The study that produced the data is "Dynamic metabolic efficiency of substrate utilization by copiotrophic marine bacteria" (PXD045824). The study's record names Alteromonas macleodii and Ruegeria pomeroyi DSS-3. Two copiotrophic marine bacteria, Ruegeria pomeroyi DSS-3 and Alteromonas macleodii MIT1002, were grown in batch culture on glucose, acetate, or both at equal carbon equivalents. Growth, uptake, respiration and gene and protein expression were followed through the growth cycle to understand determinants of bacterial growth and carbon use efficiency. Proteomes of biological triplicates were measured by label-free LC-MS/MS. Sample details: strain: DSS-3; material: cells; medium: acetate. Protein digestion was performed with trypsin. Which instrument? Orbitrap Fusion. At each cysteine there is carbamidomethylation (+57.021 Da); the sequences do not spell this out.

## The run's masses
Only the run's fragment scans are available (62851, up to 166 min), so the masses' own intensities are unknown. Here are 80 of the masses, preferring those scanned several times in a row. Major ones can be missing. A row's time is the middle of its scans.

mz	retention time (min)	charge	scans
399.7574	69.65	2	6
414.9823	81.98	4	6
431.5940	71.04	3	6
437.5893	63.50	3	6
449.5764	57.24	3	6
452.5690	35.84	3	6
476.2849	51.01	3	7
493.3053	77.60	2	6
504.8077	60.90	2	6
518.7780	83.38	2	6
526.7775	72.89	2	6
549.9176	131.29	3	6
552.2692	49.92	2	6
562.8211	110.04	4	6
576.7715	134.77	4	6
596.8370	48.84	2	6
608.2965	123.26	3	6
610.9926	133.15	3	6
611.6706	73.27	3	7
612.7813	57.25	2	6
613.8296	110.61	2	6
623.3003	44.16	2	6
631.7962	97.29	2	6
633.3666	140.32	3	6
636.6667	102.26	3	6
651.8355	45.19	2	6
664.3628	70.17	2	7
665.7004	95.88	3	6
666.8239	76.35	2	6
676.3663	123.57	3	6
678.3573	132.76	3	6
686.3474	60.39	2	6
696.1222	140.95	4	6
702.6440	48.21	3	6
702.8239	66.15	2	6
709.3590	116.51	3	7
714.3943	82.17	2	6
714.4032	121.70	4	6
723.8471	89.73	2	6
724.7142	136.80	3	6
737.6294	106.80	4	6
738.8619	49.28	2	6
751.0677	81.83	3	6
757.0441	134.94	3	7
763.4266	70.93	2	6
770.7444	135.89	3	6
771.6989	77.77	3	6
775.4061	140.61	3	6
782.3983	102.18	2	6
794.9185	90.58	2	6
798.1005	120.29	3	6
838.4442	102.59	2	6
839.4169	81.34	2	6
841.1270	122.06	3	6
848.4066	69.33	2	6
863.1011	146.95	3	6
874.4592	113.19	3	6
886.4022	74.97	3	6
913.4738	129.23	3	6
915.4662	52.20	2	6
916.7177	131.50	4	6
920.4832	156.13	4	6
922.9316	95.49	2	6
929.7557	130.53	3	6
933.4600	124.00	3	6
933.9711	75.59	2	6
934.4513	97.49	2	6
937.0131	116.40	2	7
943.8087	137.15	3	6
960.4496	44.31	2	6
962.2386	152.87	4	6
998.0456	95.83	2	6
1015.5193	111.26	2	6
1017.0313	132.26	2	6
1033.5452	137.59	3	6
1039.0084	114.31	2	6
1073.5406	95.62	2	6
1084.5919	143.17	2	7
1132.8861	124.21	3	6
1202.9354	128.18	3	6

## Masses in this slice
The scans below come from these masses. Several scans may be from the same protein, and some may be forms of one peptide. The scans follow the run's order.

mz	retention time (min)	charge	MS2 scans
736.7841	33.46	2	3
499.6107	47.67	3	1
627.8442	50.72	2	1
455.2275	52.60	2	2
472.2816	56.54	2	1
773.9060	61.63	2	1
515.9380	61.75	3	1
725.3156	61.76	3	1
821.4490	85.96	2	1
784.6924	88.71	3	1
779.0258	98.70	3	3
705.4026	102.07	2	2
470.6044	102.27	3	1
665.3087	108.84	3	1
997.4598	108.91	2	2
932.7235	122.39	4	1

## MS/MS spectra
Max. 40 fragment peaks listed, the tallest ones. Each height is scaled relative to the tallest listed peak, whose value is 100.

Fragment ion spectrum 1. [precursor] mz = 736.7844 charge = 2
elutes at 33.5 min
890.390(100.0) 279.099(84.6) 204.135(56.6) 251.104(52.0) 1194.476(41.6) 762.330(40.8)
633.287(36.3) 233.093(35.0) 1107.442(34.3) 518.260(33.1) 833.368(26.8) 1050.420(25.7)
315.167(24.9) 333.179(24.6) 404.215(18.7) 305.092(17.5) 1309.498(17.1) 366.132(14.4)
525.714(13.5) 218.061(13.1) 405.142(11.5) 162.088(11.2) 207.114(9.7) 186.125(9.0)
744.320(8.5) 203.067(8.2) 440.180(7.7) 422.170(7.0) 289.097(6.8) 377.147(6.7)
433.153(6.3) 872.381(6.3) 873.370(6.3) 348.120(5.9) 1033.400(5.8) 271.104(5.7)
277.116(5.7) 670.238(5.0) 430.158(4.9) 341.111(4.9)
Call: YDSGCGAEDNAEGK, near certain
Peaks accounted for:
890.390(100.0) [y9] 279.099(84.6) [b2] 204.135(56.6) [y2] 251.104(52.0) [a2] 1194.476(41.6) [y12] 762.330(40.8) [y7]
633.287(36.3) [y6] 233.093(35.0) [unknown] 1107.442(34.3) [y11] 518.260(33.1) [y5] 833.368(26.8) [y8] 1050.420(25.7) [y10]
315.167(24.9) [y3-H2O] 333.179(24.6) [y3] 404.215(18.7) [y4] 305.092(17.5) [internal-SGC] 1309.498(17.1) [y13] 366.132(14.4) [b3]
525.714(13.5) [y10++] 218.061(13.1) [internal-GC] 405.142(11.5) [b4-H2O] 162.088(11.2) [unknown] 207.114(9.7) [unknown] 186.125(9.0) [y2-H2O]
744.320(8.5) [y7-H2O] 203.067(8.2) [internal-DS] 440.180(7.7) [unknown] 422.170(7.0) [unknown] 289.097(6.8) [internal-CGA] 377.147(6.7) [unknown]
433.153(6.3) [unknown] 872.381(6.3) [y9-H2O] 873.370(6.3) [y9-NH3] 348.120(5.9) [b3-H2O] 1033.400(5.8) [y10-NH3] 271.104(5.7) [unknown]
277.116(5.7) [unknown] 670.238(5.0) [unknown] 430.158(4.9) [internal-AEDN] 341.111(4.9) [unknown]

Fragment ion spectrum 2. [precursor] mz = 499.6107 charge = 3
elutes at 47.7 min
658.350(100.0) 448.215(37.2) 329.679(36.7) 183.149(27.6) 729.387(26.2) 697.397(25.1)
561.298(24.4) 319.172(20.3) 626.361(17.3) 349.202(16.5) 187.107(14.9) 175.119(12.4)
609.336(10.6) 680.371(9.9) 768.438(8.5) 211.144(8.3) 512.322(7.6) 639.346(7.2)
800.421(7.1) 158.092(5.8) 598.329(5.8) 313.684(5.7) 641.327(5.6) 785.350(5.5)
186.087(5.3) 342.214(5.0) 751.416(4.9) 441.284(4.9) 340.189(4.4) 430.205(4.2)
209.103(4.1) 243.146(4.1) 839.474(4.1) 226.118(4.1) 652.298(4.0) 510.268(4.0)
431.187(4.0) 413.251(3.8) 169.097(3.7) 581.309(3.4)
Call: NKVVANAAAPIEGSR, near certain
Peaks accounted for:
658.350(100.0) [y6] 448.215(37.2) [y4] 329.679(36.7) [y6++] 183.149(27.6) [internal-PI-CO] 729.387(26.2) [y7] 697.397(25.1) [b7]
561.298(24.4) [y5] 319.172(20.3) [y3] 626.361(17.3) [b6] 349.202(16.5) [b7++] 187.107(14.9) [unknown] 175.119(12.4) [y1]
609.336(10.6) [b6-NH3] 680.371(9.9) [b7-NH3] 768.438(8.5) [b8] 211.144(8.3) [internal-PI] 512.322(7.6) [b5] 639.346(7.2) [unknown]
800.421(7.1) [y8] 158.092(5.8) [y1-NH3] 598.329(5.8) [unknown] 313.684(5.7) [b6++] 641.327(5.6) [y6-NH3] 785.350(5.5) [unknown]
186.087(5.3) [internal-AN] 342.214(5.0) [b3] 751.416(4.9) [b8-NH3] 441.284(4.9) [b4] 340.189(4.4) [internal-PIE] 430.205(4.2) [y4-H2O]
209.103(4.1) [unknown] 243.146(4.1) [b2] 839.474(4.1) [b9] 226.118(4.1) [b2-NH3] 652.298(4.0) [unknown] 510.268(4.0) [unknown]
431.187(4.0) [y4-NH3] 413.251(3.8) [unknown] 169.097(3.7) [internal-AP] 581.309(3.4) [unknown]

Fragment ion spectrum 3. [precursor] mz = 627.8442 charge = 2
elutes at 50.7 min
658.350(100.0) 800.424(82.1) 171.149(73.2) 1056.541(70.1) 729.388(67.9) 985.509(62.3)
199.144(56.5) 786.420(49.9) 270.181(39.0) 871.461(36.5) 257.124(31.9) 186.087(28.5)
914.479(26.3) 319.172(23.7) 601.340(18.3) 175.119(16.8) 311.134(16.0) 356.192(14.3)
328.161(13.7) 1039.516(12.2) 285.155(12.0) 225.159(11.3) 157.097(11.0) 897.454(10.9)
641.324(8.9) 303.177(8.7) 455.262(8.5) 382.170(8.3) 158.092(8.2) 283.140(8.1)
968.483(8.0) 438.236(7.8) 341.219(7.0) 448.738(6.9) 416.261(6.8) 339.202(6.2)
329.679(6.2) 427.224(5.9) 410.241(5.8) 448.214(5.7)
Against scan 2, this peptide measures about 242.14 Da lighter. The peaks in common include that scan's y1, y3, y4, y6, y6++, y7 and y8. Moved by the same mass: that scan's b4 to 199.14 (b2 here), b5 to 270.18 (b3 here), b7 to 455.26 (b5 here).
Call: VVANAAAPIEGSR, near certain
Peaks accounted for:
658.350(100.0) [y6] 800.424(82.1) [y8] 171.149(73.2) [a2] 1056.541(70.1) [y11] 729.388(67.9) [y7] 985.509(62.3) [y10]
199.144(56.5) [b2] 786.420(49.9) [unknown] 270.181(39.0) [b3] 871.461(36.5) [y9] 257.124(31.9) [internal-ANA] 186.087(28.5) [internal-AN]
914.479(26.3) [unknown] 319.172(23.7) [y3] 601.340(18.3) [unknown] 175.119(16.8) [y1] 311.134(16.0) [unknown] 356.192(14.3) [y7-H2O++]
328.161(13.7) [internal-ANAA] 1039.516(12.2) [y11-NH3] 285.155(12.0) [internal-VAN] 225.159(11.3) [unknown] 157.097(11.0) [unknown] 897.454(10.9) [unknown]
641.324(8.9) [y6-NH3] 303.177(8.7) [unknown] 455.262(8.5) [b5] 382.170(8.3) [unknown] 158.092(8.2) [y1-NH3] 283.140(8.1) [unknown]
968.483(8.0) [y10-NH3] 438.236(7.8) [b5-NH3] 341.219(7.0) [unknown] 448.738(6.9) [unknown] 416.261(6.8) [unknown] 339.202(6.2) [unknown]
329.679(6.2) [y6++] 427.224(5.9) [y9-H2O++] 410.241(5.8) [unknown] 448.214(5.7) [y4]

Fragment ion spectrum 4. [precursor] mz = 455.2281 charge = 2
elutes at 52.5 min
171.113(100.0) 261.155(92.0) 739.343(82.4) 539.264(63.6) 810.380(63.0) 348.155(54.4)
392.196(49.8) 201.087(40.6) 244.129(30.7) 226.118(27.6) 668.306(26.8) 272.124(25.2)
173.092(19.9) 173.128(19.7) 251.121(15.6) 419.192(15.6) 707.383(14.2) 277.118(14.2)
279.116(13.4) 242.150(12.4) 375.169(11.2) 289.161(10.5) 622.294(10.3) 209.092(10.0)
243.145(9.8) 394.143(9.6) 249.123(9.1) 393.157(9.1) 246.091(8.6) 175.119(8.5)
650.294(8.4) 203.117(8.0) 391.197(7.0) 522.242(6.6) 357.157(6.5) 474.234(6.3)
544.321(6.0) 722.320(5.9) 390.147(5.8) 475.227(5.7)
Call: VAAEFMNK, near certain
Peaks accounted for:
171.113(100.0) [b2] 261.155(92.0) [y2] 739.343(82.4) [y6] 539.264(63.6) [y4] 810.380(63.0) [y7] 348.155(54.4) [internal-AEF]
392.196(49.8) [y3] 201.087(40.6) [internal-AE] 244.129(30.7) [y2-NH3] 226.118(27.6) [unknown] 668.306(26.8) [y5] 272.124(25.2) [internal-AAE]
173.092(19.9) [internal-AE-CO] 173.128(19.7) [unknown] 251.121(15.6) [internal-FM-CO] 419.192(15.6) [internal-AAEF] 707.383(14.2) [unknown] 277.118(14.2) [internal-EF]
279.116(13.4) [internal-FM] 242.150(12.4) [b3] 375.169(11.2) [y3-NH3] 289.161(10.5) [unknown] 622.294(10.3) [unknown] 209.092(10.0) [unknown]
243.145(9.8) [y2-H2O] 394.143(9.6) [unknown] 249.123(9.1) [internal-EF-CO] 393.157(9.1) [internal-FMN] 246.091(8.6) [internal-MN] 175.119(8.5) [unknown]
650.294(8.4) [y5-H2O] 203.117(8.0) [unknown] 391.197(7.0) [unknown] 522.242(6.6) [y4-NH3] 357.157(6.5) [unknown] 474.234(6.3) [unknown]
544.321(6.0) [unknown] 722.320(5.9) [y6-NH3] 390.147(5.8) [unknown] 475.227(5.7) [unknown]

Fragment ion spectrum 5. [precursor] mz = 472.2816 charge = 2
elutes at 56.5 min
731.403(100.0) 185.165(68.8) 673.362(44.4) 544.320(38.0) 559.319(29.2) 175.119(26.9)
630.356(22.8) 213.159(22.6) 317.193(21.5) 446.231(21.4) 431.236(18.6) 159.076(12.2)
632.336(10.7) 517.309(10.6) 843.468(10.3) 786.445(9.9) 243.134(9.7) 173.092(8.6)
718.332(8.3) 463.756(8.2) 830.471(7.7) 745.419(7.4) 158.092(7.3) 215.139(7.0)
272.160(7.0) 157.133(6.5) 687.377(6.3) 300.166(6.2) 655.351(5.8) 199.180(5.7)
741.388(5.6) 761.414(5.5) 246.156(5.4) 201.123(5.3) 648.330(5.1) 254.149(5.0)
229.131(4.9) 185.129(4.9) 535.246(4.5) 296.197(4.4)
Call: LVTAIEAAR, near certain
Peaks accounted for:
731.403(100.0) [y7] 185.165(68.8) [a2] 673.362(44.4) [unknown] 544.320(38.0) [unknown] 559.319(29.2) [y5] 175.119(26.9) [y1]
630.356(22.8) [y6] 213.159(22.6) [b2] 317.193(21.5) [y3] 446.231(21.4) [y4] 431.236(18.6) [unknown] 159.076(12.2) [unknown]
632.336(10.7) [unknown] 517.309(10.6) [unknown] 843.468(10.3) [unknown] 786.445(9.9) [unknown] 243.134(9.7) [internal-IE] 173.092(8.6) [internal-TA]
718.332(8.3) [unknown] 463.756(8.2) [unknown] 830.471(7.7) [y8] 745.419(7.4) [unknown] 158.092(7.3) [y1-NH3] 215.139(7.0) [internal-IE-CO]
272.160(7.0) [unknown] 157.133(6.5) [internal-AI-CO] 687.377(6.3) [unknown] 300.166(6.2) [y3-NH3] 655.351(5.8) [unknown] 199.180(5.7) [unknown]
741.388(5.6) [unknown] 761.414(5.5) [unknown] 246.156(5.4) [y2] 201.123(5.3) [internal-VT] 648.330(5.1) [unknown] 254.149(5.0) [unknown]
229.131(4.9) [y2-NH3] 185.129(4.9) [internal-AI] 535.246(4.5) [unknown] 296.197(4.4) [b3-H2O]
Apparently also in the isolation window: TGLELNAAR/2 at m/z 472.76, with 159.08 (b2); 272.16 (b3); 431.24 (y4); 544.32 (y5); 673.36 (y6); 786.45 (y7); 843.47 (y8)

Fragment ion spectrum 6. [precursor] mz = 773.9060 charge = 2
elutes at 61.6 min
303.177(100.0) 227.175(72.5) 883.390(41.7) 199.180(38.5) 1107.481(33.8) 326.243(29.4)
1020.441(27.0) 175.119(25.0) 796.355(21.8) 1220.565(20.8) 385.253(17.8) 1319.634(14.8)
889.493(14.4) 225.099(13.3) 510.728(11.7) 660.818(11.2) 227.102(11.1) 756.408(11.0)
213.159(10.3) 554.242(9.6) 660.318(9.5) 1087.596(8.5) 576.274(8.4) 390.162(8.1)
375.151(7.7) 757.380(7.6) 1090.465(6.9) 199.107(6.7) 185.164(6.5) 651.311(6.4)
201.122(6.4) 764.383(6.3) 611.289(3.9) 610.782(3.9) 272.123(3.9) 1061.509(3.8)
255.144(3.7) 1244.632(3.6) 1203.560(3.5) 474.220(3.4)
Call: IIVLSHSGYGTDQR selected as M+1, near certain
Peaks accounted for:
303.177(100.0) [y2] 227.175(72.5) [b2] 883.390(41.7) [y8] 199.180(38.5) [a2] 1107.481(33.8) [y10] 326.243(29.4) [b3]
1020.441(27.0) [y9] 175.119(25.0) [y1] 796.355(21.8) [y7] 1220.565(20.8) [y11] 385.253(17.8) [unknown] 1319.634(14.8) [y12]
889.493(14.4) [unknown] 225.099(13.3) [internal-SH] 510.728(11.7) [y9++] 660.818(11.2) [y12++ isotope] 227.102(11.1) [unknown] 756.408(11.0) [unknown]
213.159(10.3) [internal-IV] 554.242(9.6) [y10++] 660.318(9.5) [y12++] 1087.596(8.5) [unknown] 576.274(8.4) [y5] 390.162(8.1) [unknown]
375.151(7.7) [unknown] 757.380(7.6) [unknown] 1090.465(6.9) [unknown] 199.107(6.7) [unknown] 185.164(6.5) [internal-IV-CO] 651.311(6.4) [y12-H2O++]
201.122(6.4) [internal-LS] 764.383(6.3) [unknown] 611.289(3.9) [y11++ isotope] 610.782(3.9) [y11++] 272.123(3.9) [unknown] 1061.509(3.8) [unknown]
255.144(3.7) [unknown] 1244.632(3.6) [unknown] 1203.560(3.5) [unknown] 474.220(3.4) [unknown]

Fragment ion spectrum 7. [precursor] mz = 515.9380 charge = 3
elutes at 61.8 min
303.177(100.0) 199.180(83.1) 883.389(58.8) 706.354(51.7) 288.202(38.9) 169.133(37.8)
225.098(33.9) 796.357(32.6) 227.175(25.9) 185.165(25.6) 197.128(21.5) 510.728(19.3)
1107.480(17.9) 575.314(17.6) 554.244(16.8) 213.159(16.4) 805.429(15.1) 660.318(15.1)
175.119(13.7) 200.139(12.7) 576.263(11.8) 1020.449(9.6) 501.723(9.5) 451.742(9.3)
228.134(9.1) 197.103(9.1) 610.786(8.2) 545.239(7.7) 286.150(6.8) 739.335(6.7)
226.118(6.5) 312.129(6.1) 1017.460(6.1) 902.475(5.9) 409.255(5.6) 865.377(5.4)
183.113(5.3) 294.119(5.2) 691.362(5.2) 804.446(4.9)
Call: IIVLSHSGYGTDQR, near certain
Peaks accounted for:
303.177(100.0) [y2] 199.180(83.1) [a2] 883.389(58.8) [y8] 706.354(51.7) [unknown] 288.202(38.9) [unknown] 169.133(37.8) [unknown]
225.098(33.9) [internal-SH] 796.357(32.6) [y7] 227.175(25.9) [b2] 185.165(25.6) [internal-IV-CO] 197.128(21.5) [unknown] 510.728(19.3) [y9++]
1107.480(17.9) [y10] 575.314(17.6) [unknown] 554.244(16.8) [y10++] 213.159(16.4) [internal-IV] 805.429(15.1) [unknown] 660.318(15.1) [y12++]
175.119(13.7) [y1] 200.139(12.7) [unknown] 576.263(11.8) [unknown] 1020.449(9.6) [y9] 501.723(9.5) [y9-H2O++] 451.742(9.3) [unknown]
228.134(9.1) [unknown] 197.103(9.1) [internal-SH-CO] 610.786(8.2) [y11++] 545.239(7.7) [y10-H2O++] 286.150(6.8) [y2-NH3] 739.335(6.7) [y6]
226.118(6.5) [unknown] 312.129(6.1) [internal-SHS] 1017.460(6.1) [unknown] 902.475(5.9) [unknown] 409.255(5.6) [unknown] 865.377(5.4) [y8-H2O]
183.113(5.3) [unknown] 294.119(5.2) [internal-SHS-H2O] 691.362(5.2) [unknown] 804.446(4.9) [unknown]

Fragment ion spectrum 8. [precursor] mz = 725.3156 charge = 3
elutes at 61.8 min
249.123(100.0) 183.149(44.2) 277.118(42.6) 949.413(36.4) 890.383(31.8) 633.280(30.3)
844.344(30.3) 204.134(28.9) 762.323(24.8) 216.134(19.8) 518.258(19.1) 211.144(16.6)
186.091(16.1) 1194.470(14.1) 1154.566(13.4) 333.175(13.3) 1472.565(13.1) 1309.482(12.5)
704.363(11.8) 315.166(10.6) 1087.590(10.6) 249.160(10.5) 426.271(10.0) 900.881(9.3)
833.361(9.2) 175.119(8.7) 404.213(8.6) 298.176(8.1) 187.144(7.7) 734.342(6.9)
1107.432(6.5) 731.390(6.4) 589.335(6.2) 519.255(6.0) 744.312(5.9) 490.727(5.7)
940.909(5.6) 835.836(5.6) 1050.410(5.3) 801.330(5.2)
Against scan 1, this peptide measures about 701.37 Da heavier. Shared peaks include that scan's y6, y7, y8, y9, y10, y11, y12 and y13.
Call: FEPISKYDSGCGAEDNAEGK, near certain
Peaks accounted for:
249.123(100.0) [a2] 183.149(44.2) [internal-PI-CO] 277.118(42.6) [b2] 949.413(36.4) [y18++] 890.383(31.8) [y9] 633.280(30.3) [y6]
844.344(30.3) [y16++] 204.134(28.9) [y2] 762.323(24.8) [y7] 216.134(19.8) [internal-SK] 518.258(19.1) [y5] 211.144(16.6) [internal-PI]
186.091(16.1) [unknown] 1194.470(14.1) [y12] 1154.566(13.4) [unknown] 333.175(13.3) [y3] 1472.565(13.1) [y14] 1309.482(12.5) [y13]
704.363(11.8) [internal-PISKYD] 315.166(10.6) [y3-H2O] 1087.590(10.6) [unknown] 249.160(10.5) [unknown] 426.271(10.0) [internal-PISK] 900.881(9.3) [y17++]
833.361(9.2) [y8] 175.119(8.7) [unknown] 404.213(8.6) [y4] 298.176(8.1) [internal-PIS] 187.144(7.7) [unknown] 734.342(6.9) [unknown]
1107.432(6.5) [y11] 731.390(6.4) [unknown] 589.335(6.2) [internal-PISKY] 519.255(6.0) [unknown] 744.312(5.9) [y7-H2O] 490.727(5.7) [unknown]
940.909(5.6) [y18-NH3++] 835.836(5.6) [y16-NH3++] 1050.410(5.3) [y10] 801.330(5.2) [unknown]

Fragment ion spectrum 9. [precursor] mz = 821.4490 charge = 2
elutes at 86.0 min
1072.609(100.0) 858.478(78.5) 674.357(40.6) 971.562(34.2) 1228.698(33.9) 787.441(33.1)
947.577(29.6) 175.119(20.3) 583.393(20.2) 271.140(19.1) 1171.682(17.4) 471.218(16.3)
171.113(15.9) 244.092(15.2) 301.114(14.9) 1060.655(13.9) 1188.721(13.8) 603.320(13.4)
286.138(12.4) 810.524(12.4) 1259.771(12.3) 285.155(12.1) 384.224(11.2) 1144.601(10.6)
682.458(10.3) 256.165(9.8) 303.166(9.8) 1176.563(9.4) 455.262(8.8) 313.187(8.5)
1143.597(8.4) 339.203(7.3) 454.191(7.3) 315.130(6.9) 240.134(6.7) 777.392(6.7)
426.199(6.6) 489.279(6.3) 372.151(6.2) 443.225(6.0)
Call: VADQGVTIAIANSGGLR, near certain
Peaks accounted for:
1072.609(100.0) [y11] 858.478(78.5) [y9] 674.357(40.6) [y7] 971.562(34.2) [y10] 1228.698(33.9) [y13] 787.441(33.1) [y8]
947.577(29.6) [unknown] 175.119(20.3) [y1] 583.393(20.2) [unknown] 271.140(19.1) [unknown] 1171.682(17.4) [y12] 471.218(16.3) [b5]
171.113(15.9) [b2] 244.092(15.2) [internal-DQ] 301.114(14.9) [internal-DQG] 1060.655(13.9) [unknown] 1188.721(13.8) [unknown] 603.320(13.4) [y6]
286.138(12.4) [b3] 810.524(12.4) [unknown] 1259.771(12.3) [unknown] 285.155(12.1) [internal-QGV] 384.224(11.2) [unknown] 1144.601(10.6) [unknown]
682.458(10.3) [unknown] 256.165(9.8) [internal-AIA] 303.166(9.8) [unknown] 1176.563(9.4) [unknown] 455.262(8.8) [unknown] 313.187(8.5) [unknown]
1143.597(8.4) [unknown] 339.203(7.3) [unknown] 454.191(7.3) [b5-NH3] 315.130(6.9) [internal-ADQ] 240.134(6.7) [unknown] 777.392(6.7) [unknown]
426.199(6.6) [unknown] 489.279(6.3) [y5] 372.151(6.2) [internal-ADQG] 443.225(6.0) [a5]
Apparently also in the isolation window: AAQLAQLHQVPVLVR/2 at m/z 821.99, with 271.14 (b3); 384.22 (b4); 455.26 (b5); 583.39 (y5); 682.46 (y6); 810.52 (y7); 947.58 (y8); 1060.66 (y9); 1188.72 (y10)

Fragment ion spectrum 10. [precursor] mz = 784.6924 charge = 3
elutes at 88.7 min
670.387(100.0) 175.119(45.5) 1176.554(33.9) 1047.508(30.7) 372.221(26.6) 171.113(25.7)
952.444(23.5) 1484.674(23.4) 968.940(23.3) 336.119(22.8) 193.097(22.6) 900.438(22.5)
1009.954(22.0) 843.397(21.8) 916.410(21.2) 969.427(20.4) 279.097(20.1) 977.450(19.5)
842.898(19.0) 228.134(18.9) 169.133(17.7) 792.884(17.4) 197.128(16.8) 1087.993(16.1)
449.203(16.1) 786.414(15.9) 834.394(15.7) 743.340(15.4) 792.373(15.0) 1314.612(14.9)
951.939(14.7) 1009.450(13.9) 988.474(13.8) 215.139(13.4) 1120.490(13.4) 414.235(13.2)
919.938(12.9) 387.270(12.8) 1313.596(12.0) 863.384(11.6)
Call: LGYDAM(ox)TVGNHEFDDGPEVLR selected as M+1, near certain
Peaks accounted for:
670.387(100.0) [y6] 175.119(45.5) [y1] 1176.554(33.9) [y10] 1047.508(30.7) [y9] 372.221(26.6) [unknown] 171.113(25.7) [b2]
952.444(23.5) [y17++ isotope] 1484.674(23.4) [y13] 968.940(23.3) [unknown] 336.119(22.8) [internal-GYD] 193.097(22.6) [unknown] 900.438(22.5) [y8]
1009.954(22.0) [y18++ isotope] 843.397(21.8) [y15++ isotope] 916.410(21.2) [y16++] 969.427(20.4) [unknown] 279.097(20.1) [internal-YD] 977.450(19.5) [y18-CH4SO++]
842.898(19.0) [y15++] 228.134(18.9) [unknown] 169.133(17.7) [unknown] 792.884(17.4) [unknown] 197.128(16.8) [unknown] 1087.993(16.1) [unknown]
449.203(16.1) [b4] 786.414(15.9) [unknown] 834.394(15.7) [y15-NH3++] 743.340(15.4) [unknown] 792.373(15.0) [y14++] 1314.612(14.9) [unknown]
951.939(14.7) [y17++] 1009.450(13.9) [y18++] 988.474(13.8) [unknown] 215.139(13.4) [unknown] 1120.490(13.4) [unknown] 414.235(13.2) [unknown]
919.938(12.9) [y17-CH4SO++] 387.270(12.8) [y3] 1313.596(12.0) [y11] 863.384(11.6) [unknown]

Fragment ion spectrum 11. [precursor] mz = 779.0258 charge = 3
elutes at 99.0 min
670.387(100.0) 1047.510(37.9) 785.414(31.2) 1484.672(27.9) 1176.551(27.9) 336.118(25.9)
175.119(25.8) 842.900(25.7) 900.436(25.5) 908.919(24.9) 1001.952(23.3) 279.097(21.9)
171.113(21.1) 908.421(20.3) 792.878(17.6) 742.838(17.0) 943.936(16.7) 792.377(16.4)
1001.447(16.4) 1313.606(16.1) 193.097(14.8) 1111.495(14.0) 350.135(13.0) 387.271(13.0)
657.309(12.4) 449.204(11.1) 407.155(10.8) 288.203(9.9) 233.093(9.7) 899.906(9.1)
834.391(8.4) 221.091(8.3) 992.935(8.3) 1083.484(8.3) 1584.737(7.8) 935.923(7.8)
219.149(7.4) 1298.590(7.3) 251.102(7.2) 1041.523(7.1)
Call: LGYDAMTVGNHEFDDGPEVLR, near certain
Peaks accounted for:
670.387(100.0) [y6] 1047.510(37.9) [y9] 785.414(31.2) [y7] 1484.672(27.9) [y13] 1176.551(27.9) [y10] 336.118(25.9) [internal-GYD]
175.119(25.8) [y1] 842.900(25.7) [y15++] 900.436(25.5) [y8] 908.919(24.9) [unknown] 1001.952(23.3) [y18++ isotope] 279.097(21.9) [internal-YD]
171.113(21.1) [b2] 908.421(20.3) [b9] 792.878(17.6) [y14++ isotope] 742.838(17.0) [y13++] 943.936(16.7) [y17++] 792.377(16.4) [y14++]
1001.447(16.4) [y18++] 1313.606(16.1) [y11] 193.097(14.8) [internal-GY-CO] 1111.495(14.0) [y20++] 350.135(13.0) [internal-YDA] 387.271(13.0) [y3]
657.309(12.4) [y11++] 449.204(11.1) [b4] 407.155(10.8) [internal-GYDA] 288.203(9.9) [y2] 233.093(9.7) [internal-MT] 899.906(9.1) [y16-NH3++]
834.391(8.4) [y15-NH3++] 221.091(8.3) [internal-GY] 992.935(8.3) [y18-NH3++] 1083.484(8.3) [unknown] 1584.737(7.8) [unknown] 935.923(7.8) [unknown]
219.149(7.4) [unknown] 1298.590(7.3) [unknown] 251.102(7.2) [internal-YD-CO] 1041.523(7.1) [unknown]

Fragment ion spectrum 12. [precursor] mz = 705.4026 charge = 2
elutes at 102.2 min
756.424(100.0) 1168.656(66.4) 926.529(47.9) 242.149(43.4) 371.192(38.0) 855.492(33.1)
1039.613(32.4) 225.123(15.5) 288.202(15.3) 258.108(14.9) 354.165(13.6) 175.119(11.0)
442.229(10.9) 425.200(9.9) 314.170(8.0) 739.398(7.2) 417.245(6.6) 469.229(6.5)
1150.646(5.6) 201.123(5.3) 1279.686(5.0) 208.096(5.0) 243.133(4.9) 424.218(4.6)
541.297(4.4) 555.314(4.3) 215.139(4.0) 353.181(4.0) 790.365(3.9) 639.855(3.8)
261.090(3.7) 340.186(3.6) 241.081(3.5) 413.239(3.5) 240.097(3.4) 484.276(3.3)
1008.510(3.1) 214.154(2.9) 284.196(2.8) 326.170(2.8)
Call: IQELAVPLEEIR, near certain
Peaks accounted for:
756.424(100.0) [y6] 1168.656(66.4) [y10] 926.529(47.9) [y8] 242.149(43.4) [b2] 371.192(38.0) [b3] 855.492(33.1) [y7]
1039.613(32.4) [y9] 225.123(15.5) [b2-NH3] 288.202(15.3) [y2] 258.108(14.9) [internal-QE] 354.165(13.6) [b3-NH3] 175.119(11.0) [y1]
442.229(10.9) [internal-QELA] 425.200(9.9) [unknown] 314.170(8.0) [internal-ELA] 739.398(7.2) [y6-NH3] 417.245(6.6) [y3] 469.229(6.5) [internal-PLEE]
1150.646(5.6) [y10-H2O] 201.123(5.3) [unknown] 1279.686(5.0) [y11-NH3] 208.096(5.0) [unknown] 243.133(4.9) [internal-EL] 424.218(4.6) [unknown]
541.297(4.4) [unknown] 555.314(4.3) [b5] 215.139(4.0) [internal-EL-CO] 353.181(4.0) [b3-H2O] 790.365(3.9) [unknown] 639.855(3.8) [y11-H2O++]
261.090(3.7) [unknown] 340.186(3.6) [internal-PLE] 241.081(3.5) [unknown] 413.239(3.5) [internal-ELAV] 240.097(3.4) [internal-QE-H2O] 484.276(3.3) [b4]
1008.510(3.1) [unknown] 214.154(2.9) [a2] 284.196(2.8) [internal-LAV] 326.170(2.8) [unknown]

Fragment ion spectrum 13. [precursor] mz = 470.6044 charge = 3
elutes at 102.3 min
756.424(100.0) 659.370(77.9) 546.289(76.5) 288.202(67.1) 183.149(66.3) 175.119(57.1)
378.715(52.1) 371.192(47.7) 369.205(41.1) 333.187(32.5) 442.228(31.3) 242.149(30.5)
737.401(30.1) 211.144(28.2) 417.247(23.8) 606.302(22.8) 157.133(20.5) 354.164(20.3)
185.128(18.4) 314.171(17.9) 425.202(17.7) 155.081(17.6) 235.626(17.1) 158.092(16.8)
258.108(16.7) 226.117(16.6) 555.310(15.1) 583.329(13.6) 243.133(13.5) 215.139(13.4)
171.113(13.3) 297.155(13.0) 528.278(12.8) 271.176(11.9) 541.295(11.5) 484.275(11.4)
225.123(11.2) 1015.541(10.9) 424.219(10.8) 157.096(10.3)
The same neutral mass as scan 12, in a different charge state and at about the same time. The peaks in common include that scan's b2, b3, b4, b5, y1, y2, y3 and y6.
Call: IQELAVPLEEIR, near certain
Peaks accounted for:
756.424(100.0) [y6] 659.370(77.9) [y5] 546.289(76.5) [y4] 288.202(67.1) [y2] 183.149(66.3) [internal-PL-CO] 175.119(57.1) [y1]
378.715(52.1) [y6++] 371.192(47.7) [b3] 369.205(41.1) [unknown] 333.187(32.5) [unknown] 442.228(31.3) [internal-QELA] 242.149(30.5) [b2]
737.401(30.1) [unknown] 211.144(28.2) [internal-PL] 417.247(23.8) [y3] 606.302(22.8) [unknown] 157.133(20.5) [internal-LA-CO] 354.164(20.3) [b3-NH3]
185.128(18.4) [internal-LA] 314.171(17.9) [internal-ELA] 425.202(17.7) [unknown] 155.081(17.6) [unknown] 235.626(17.1) [unknown] 158.092(16.8) [y1-NH3]
258.108(16.7) [internal-QE] 226.117(16.6) [unknown] 555.310(15.1) [b5] 583.329(13.6) [unknown] 243.133(13.5) [internal-EL] 215.139(13.4) [internal-EL-CO]
171.113(13.3) [internal-AV] 297.155(13.0) [unknown] 528.278(12.8) [y4-H2O] 271.176(11.9) [y2-NH3] 541.295(11.5) [unknown] 484.275(11.4) [b4]
225.123(11.2) [b2-NH3] 1015.541(10.9) [unknown] 424.219(10.8) [unknown] 157.096(10.3) [unknown]

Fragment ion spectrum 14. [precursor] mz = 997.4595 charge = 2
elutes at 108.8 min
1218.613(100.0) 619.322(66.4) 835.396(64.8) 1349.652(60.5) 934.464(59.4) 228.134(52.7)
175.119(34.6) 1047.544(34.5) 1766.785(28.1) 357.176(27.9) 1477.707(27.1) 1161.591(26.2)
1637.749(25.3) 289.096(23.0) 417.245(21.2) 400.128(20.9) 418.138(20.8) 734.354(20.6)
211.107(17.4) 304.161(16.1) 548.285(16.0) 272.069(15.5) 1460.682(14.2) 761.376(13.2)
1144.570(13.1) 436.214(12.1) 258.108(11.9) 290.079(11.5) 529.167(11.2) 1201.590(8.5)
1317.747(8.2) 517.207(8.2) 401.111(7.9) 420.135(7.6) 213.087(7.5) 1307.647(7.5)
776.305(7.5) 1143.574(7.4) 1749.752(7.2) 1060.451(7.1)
Call: VQECQMGNLVTDAMLER, near certain
Peaks accounted for:
1218.613(100.0) [y11] 619.322(66.4) [y5] 835.396(64.8) [y7] 1349.652(60.5) [y12] 934.464(59.4) [y8] 228.134(52.7) [b2]
175.119(34.6) [y1] 1047.544(34.5) [y9] 1766.785(28.1) [y15] 357.176(27.9) [b3] 1477.707(27.1) [y13] 1161.591(26.2) [y10]
1637.749(25.3) [y14] 289.096(23.0) [internal-CQ] 417.245(21.2) [y3] 400.128(20.9) [internal-QEC-H2O] 418.138(20.8) [internal-QEC] 734.354(20.6) [y6]
211.107(17.4) [b2-NH3] 304.161(16.1) [y2] 548.285(16.0) [y4] 272.069(15.5) [internal-EC-H2O] 1460.682(14.2) [y13-NH3] 761.376(13.2) [unknown]
1144.570(13.1) [y10-NH3] 436.214(12.1) [unknown] 258.108(11.9) [internal-QE] 290.079(11.5) [internal-EC] 529.167(11.2) [unknown] 1201.590(8.5) [y11-NH3]
1317.747(8.2) [unknown] 517.207(8.2) [b4] 401.111(7.9) [unknown] 420.135(7.6) [internal-CQM] 213.087(7.5) [unknown] 1307.647(7.5) [unknown]
776.305(7.5) [b6] 1143.574(7.4) [y10-H2O] 1749.752(7.2) [y15-NH3] 1060.451(7.1) [b9]

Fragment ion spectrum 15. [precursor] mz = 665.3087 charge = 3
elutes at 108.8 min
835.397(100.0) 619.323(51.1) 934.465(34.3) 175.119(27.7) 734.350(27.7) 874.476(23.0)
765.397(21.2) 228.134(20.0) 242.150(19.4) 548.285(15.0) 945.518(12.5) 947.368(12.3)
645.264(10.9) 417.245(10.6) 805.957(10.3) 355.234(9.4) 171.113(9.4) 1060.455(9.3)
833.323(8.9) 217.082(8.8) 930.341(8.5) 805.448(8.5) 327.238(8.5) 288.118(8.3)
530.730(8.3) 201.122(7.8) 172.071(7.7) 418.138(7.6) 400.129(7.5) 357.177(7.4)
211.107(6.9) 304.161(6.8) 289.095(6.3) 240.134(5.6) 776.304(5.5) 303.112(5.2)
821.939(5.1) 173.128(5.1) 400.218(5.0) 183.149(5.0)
Same neutral mass as scan 14, in a different charge state and at about the same time. Shared peaks include that scan's y1, y2, y3, y4, y5, y6, y7 and y8.
Call: VQECQMGNLVTDAMLER, near certain
Peaks accounted for:
835.397(100.0) [y7] 619.323(51.1) [y5] 934.465(34.3) [y8] 175.119(27.7) [y1] 734.350(27.7) [y6] 874.476(23.0) [unknown]
765.397(21.2) [unknown] 228.134(20.0) [b2] 242.150(19.4) [unknown] 548.285(15.0) [y4] 945.518(12.5) [unknown] 947.368(12.3) [b8]
645.264(10.9) [b5] 417.245(10.6) [y3] 805.957(10.3) [unknown] 355.234(9.4) [unknown] 171.113(9.4) [unknown] 1060.455(9.3) [b9]
833.323(8.9) [b7] 217.082(8.8) [internal-TD] 930.341(8.5) [b8-NH3] 805.448(8.5) [unknown] 327.238(8.5) [unknown] 288.118(8.3) [internal-TDA]
530.730(8.3) [unknown] 201.122(7.8) [internal-VT] 172.071(7.7) [internal-GN] 418.138(7.6) [internal-QEC] 400.129(7.5) [internal-QEC-H2O] 357.177(7.4) [b3]
211.107(6.9) [b2-NH3] 304.161(6.8) [y2] 289.095(6.3) [internal-CQ] 240.134(5.6) [unknown] 776.304(5.5) [b6] 303.112(5.2) [internal-MGN]
821.939(5.1) [unknown] 173.128(5.1) [internal-VT-CO] 400.218(5.0) [y3-NH3] 183.149(5.0) [unknown]

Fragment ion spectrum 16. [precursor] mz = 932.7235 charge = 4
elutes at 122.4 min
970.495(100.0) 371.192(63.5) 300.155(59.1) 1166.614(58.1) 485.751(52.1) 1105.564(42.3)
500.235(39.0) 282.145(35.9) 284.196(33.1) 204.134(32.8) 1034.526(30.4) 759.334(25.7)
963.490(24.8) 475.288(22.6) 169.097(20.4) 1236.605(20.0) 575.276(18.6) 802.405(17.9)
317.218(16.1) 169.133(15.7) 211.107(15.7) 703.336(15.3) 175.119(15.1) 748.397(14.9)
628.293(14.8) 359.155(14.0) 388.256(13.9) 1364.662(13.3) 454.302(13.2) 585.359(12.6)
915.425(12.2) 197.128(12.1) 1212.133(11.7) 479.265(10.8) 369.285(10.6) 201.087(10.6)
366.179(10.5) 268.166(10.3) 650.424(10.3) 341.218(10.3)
Call: IGLIGLTPEDTHELASPGPNISFSDPVPAVQGEVDR, toss-up
Peaks accounted for:
970.495(100.0) [y9] 371.192(63.5) [unknown] 300.155(59.1) [unknown] 1166.614(58.1) [y11] 485.751(52.1) [y9++] 1105.564(42.3) [unknown]
500.235(39.0) [unknown] 282.145(35.9) [unknown] 284.196(33.1) [b3] 204.134(32.8) [unknown] 1034.526(30.4) [unknown] 759.334(25.7) [unknown]
963.490(24.8) [unknown] 475.288(22.6) [unknown] 169.097(20.4) [unknown] 1236.605(20.0) [unknown] 575.276(18.6) [y5] 802.405(17.9) [y7]
317.218(16.1) [unknown] 169.133(15.7) [unknown] 211.107(15.7) [unknown] 703.336(15.3) [y6] 175.119(15.1) [y1] 748.397(14.9) [unknown]
628.293(14.8) [unknown] 359.155(14.0) [unknown] 388.256(13.9) [unknown] 1364.662(13.3) [unknown] 454.302(13.2) [b5] 585.359(12.6) [unknown]
915.425(12.2) [unknown] 197.128(12.1) [unknown] 1212.133(11.7) [unknown] 479.265(10.8) [unknown] 369.285(10.6) [unknown] 201.087(10.6) [unknown]
366.179(10.5) [internal-PGPN] 268.166(10.3) [internal-VPA] 650.424(10.3) [b7-H2O] 341.218(10.3) [internal-GLIG]

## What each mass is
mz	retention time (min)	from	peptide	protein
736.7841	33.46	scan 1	YDSGCGAEDNAEGK	Ser/Thr protein phosphatase/nucleotidase, putative (Q5LPE4)
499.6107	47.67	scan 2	NKVVANAAAPIEGSR	Ser/Thr protein phosphatase/nucleotidase, putative (Q5LPE4)
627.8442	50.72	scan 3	VVANAAAPIEGSR	Ser/Thr protein phosphatase/nucleotidase, putative (Q5LPE4)
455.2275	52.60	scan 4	VAAEFMNK	Ser/Thr protein phosphatase/nucleotidase, putative (Q5LPE4)
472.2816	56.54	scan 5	LVTAIEAAR	Ser/Thr protein phosphatase/nucleotidase, putative (Q5LPE4)
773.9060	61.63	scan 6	IIVLSHSGYGTDQR selected as M+1	Ser/Thr protein phosphatase/nucleotidase, putative (Q5LPE4)
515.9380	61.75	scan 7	IIVLSHSGYGTDQR	Ser/Thr protein phosphatase/nucleotidase, putative (Q5LPE4)
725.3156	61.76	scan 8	FEPISKYDSGCGAEDNAEGK	Ser/Thr protein phosphatase/nucleotidase, putative (Q5LPE4)
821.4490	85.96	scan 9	VADQGVTIAIANSGGLR	Ser/Thr protein phosphatase/nucleotidase, putative (Q5LPE4)
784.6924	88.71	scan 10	LGYDAM(ox)TVGNHEFDDGPEVLR selected as M+1	Ser/Thr protein phosphatase/nucleotidase, putative (Q5LPE4)
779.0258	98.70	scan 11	LGYDAMTVGNHEFDDGPEVLR	Ser/Thr protein phosphatase/nucleotidase, putative (Q5LPE4)
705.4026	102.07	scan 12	IQELAVPLEEIR	Ser/Thr protein phosphatase/nucleotidase, putative (Q5LPE4)
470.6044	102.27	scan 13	IQELAVPLEEIR	Ser/Thr protein phosphatase/nucleotidase, putative (Q5LPE4)
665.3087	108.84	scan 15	VQECQMGNLVTDAMLER	Ser/Thr protein phosphatase/nucleotidase, putative (Q5LPE4)
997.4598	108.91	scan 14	VQECQMGNLVTDAMLER	Ser/Thr protein phosphatase/nucleotidase, putative (Q5LPE4)
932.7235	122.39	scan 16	IGLIGLTPEDTHELASPGPNISFSDPVPAVQGEVDR (uncertain)	Ser/Thr protein phosphatase/nucleotidase, putative (Q5LPE4), if the peptide is right

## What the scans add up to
- Scans 1, 2, 3, 4, 5, 6, 7, 8, 9, 10, 11, 12, 13, 14 and 15: 11 peptides of Ser/Thr protein phosphatase/nucleotidase, putative (SPO2904, Q5LPE4). These scans cover residues 37-56, 64-72, 100-128, 212-225, 312-338 and 343-376 of its 524 residues. Scan 16 may belong here too.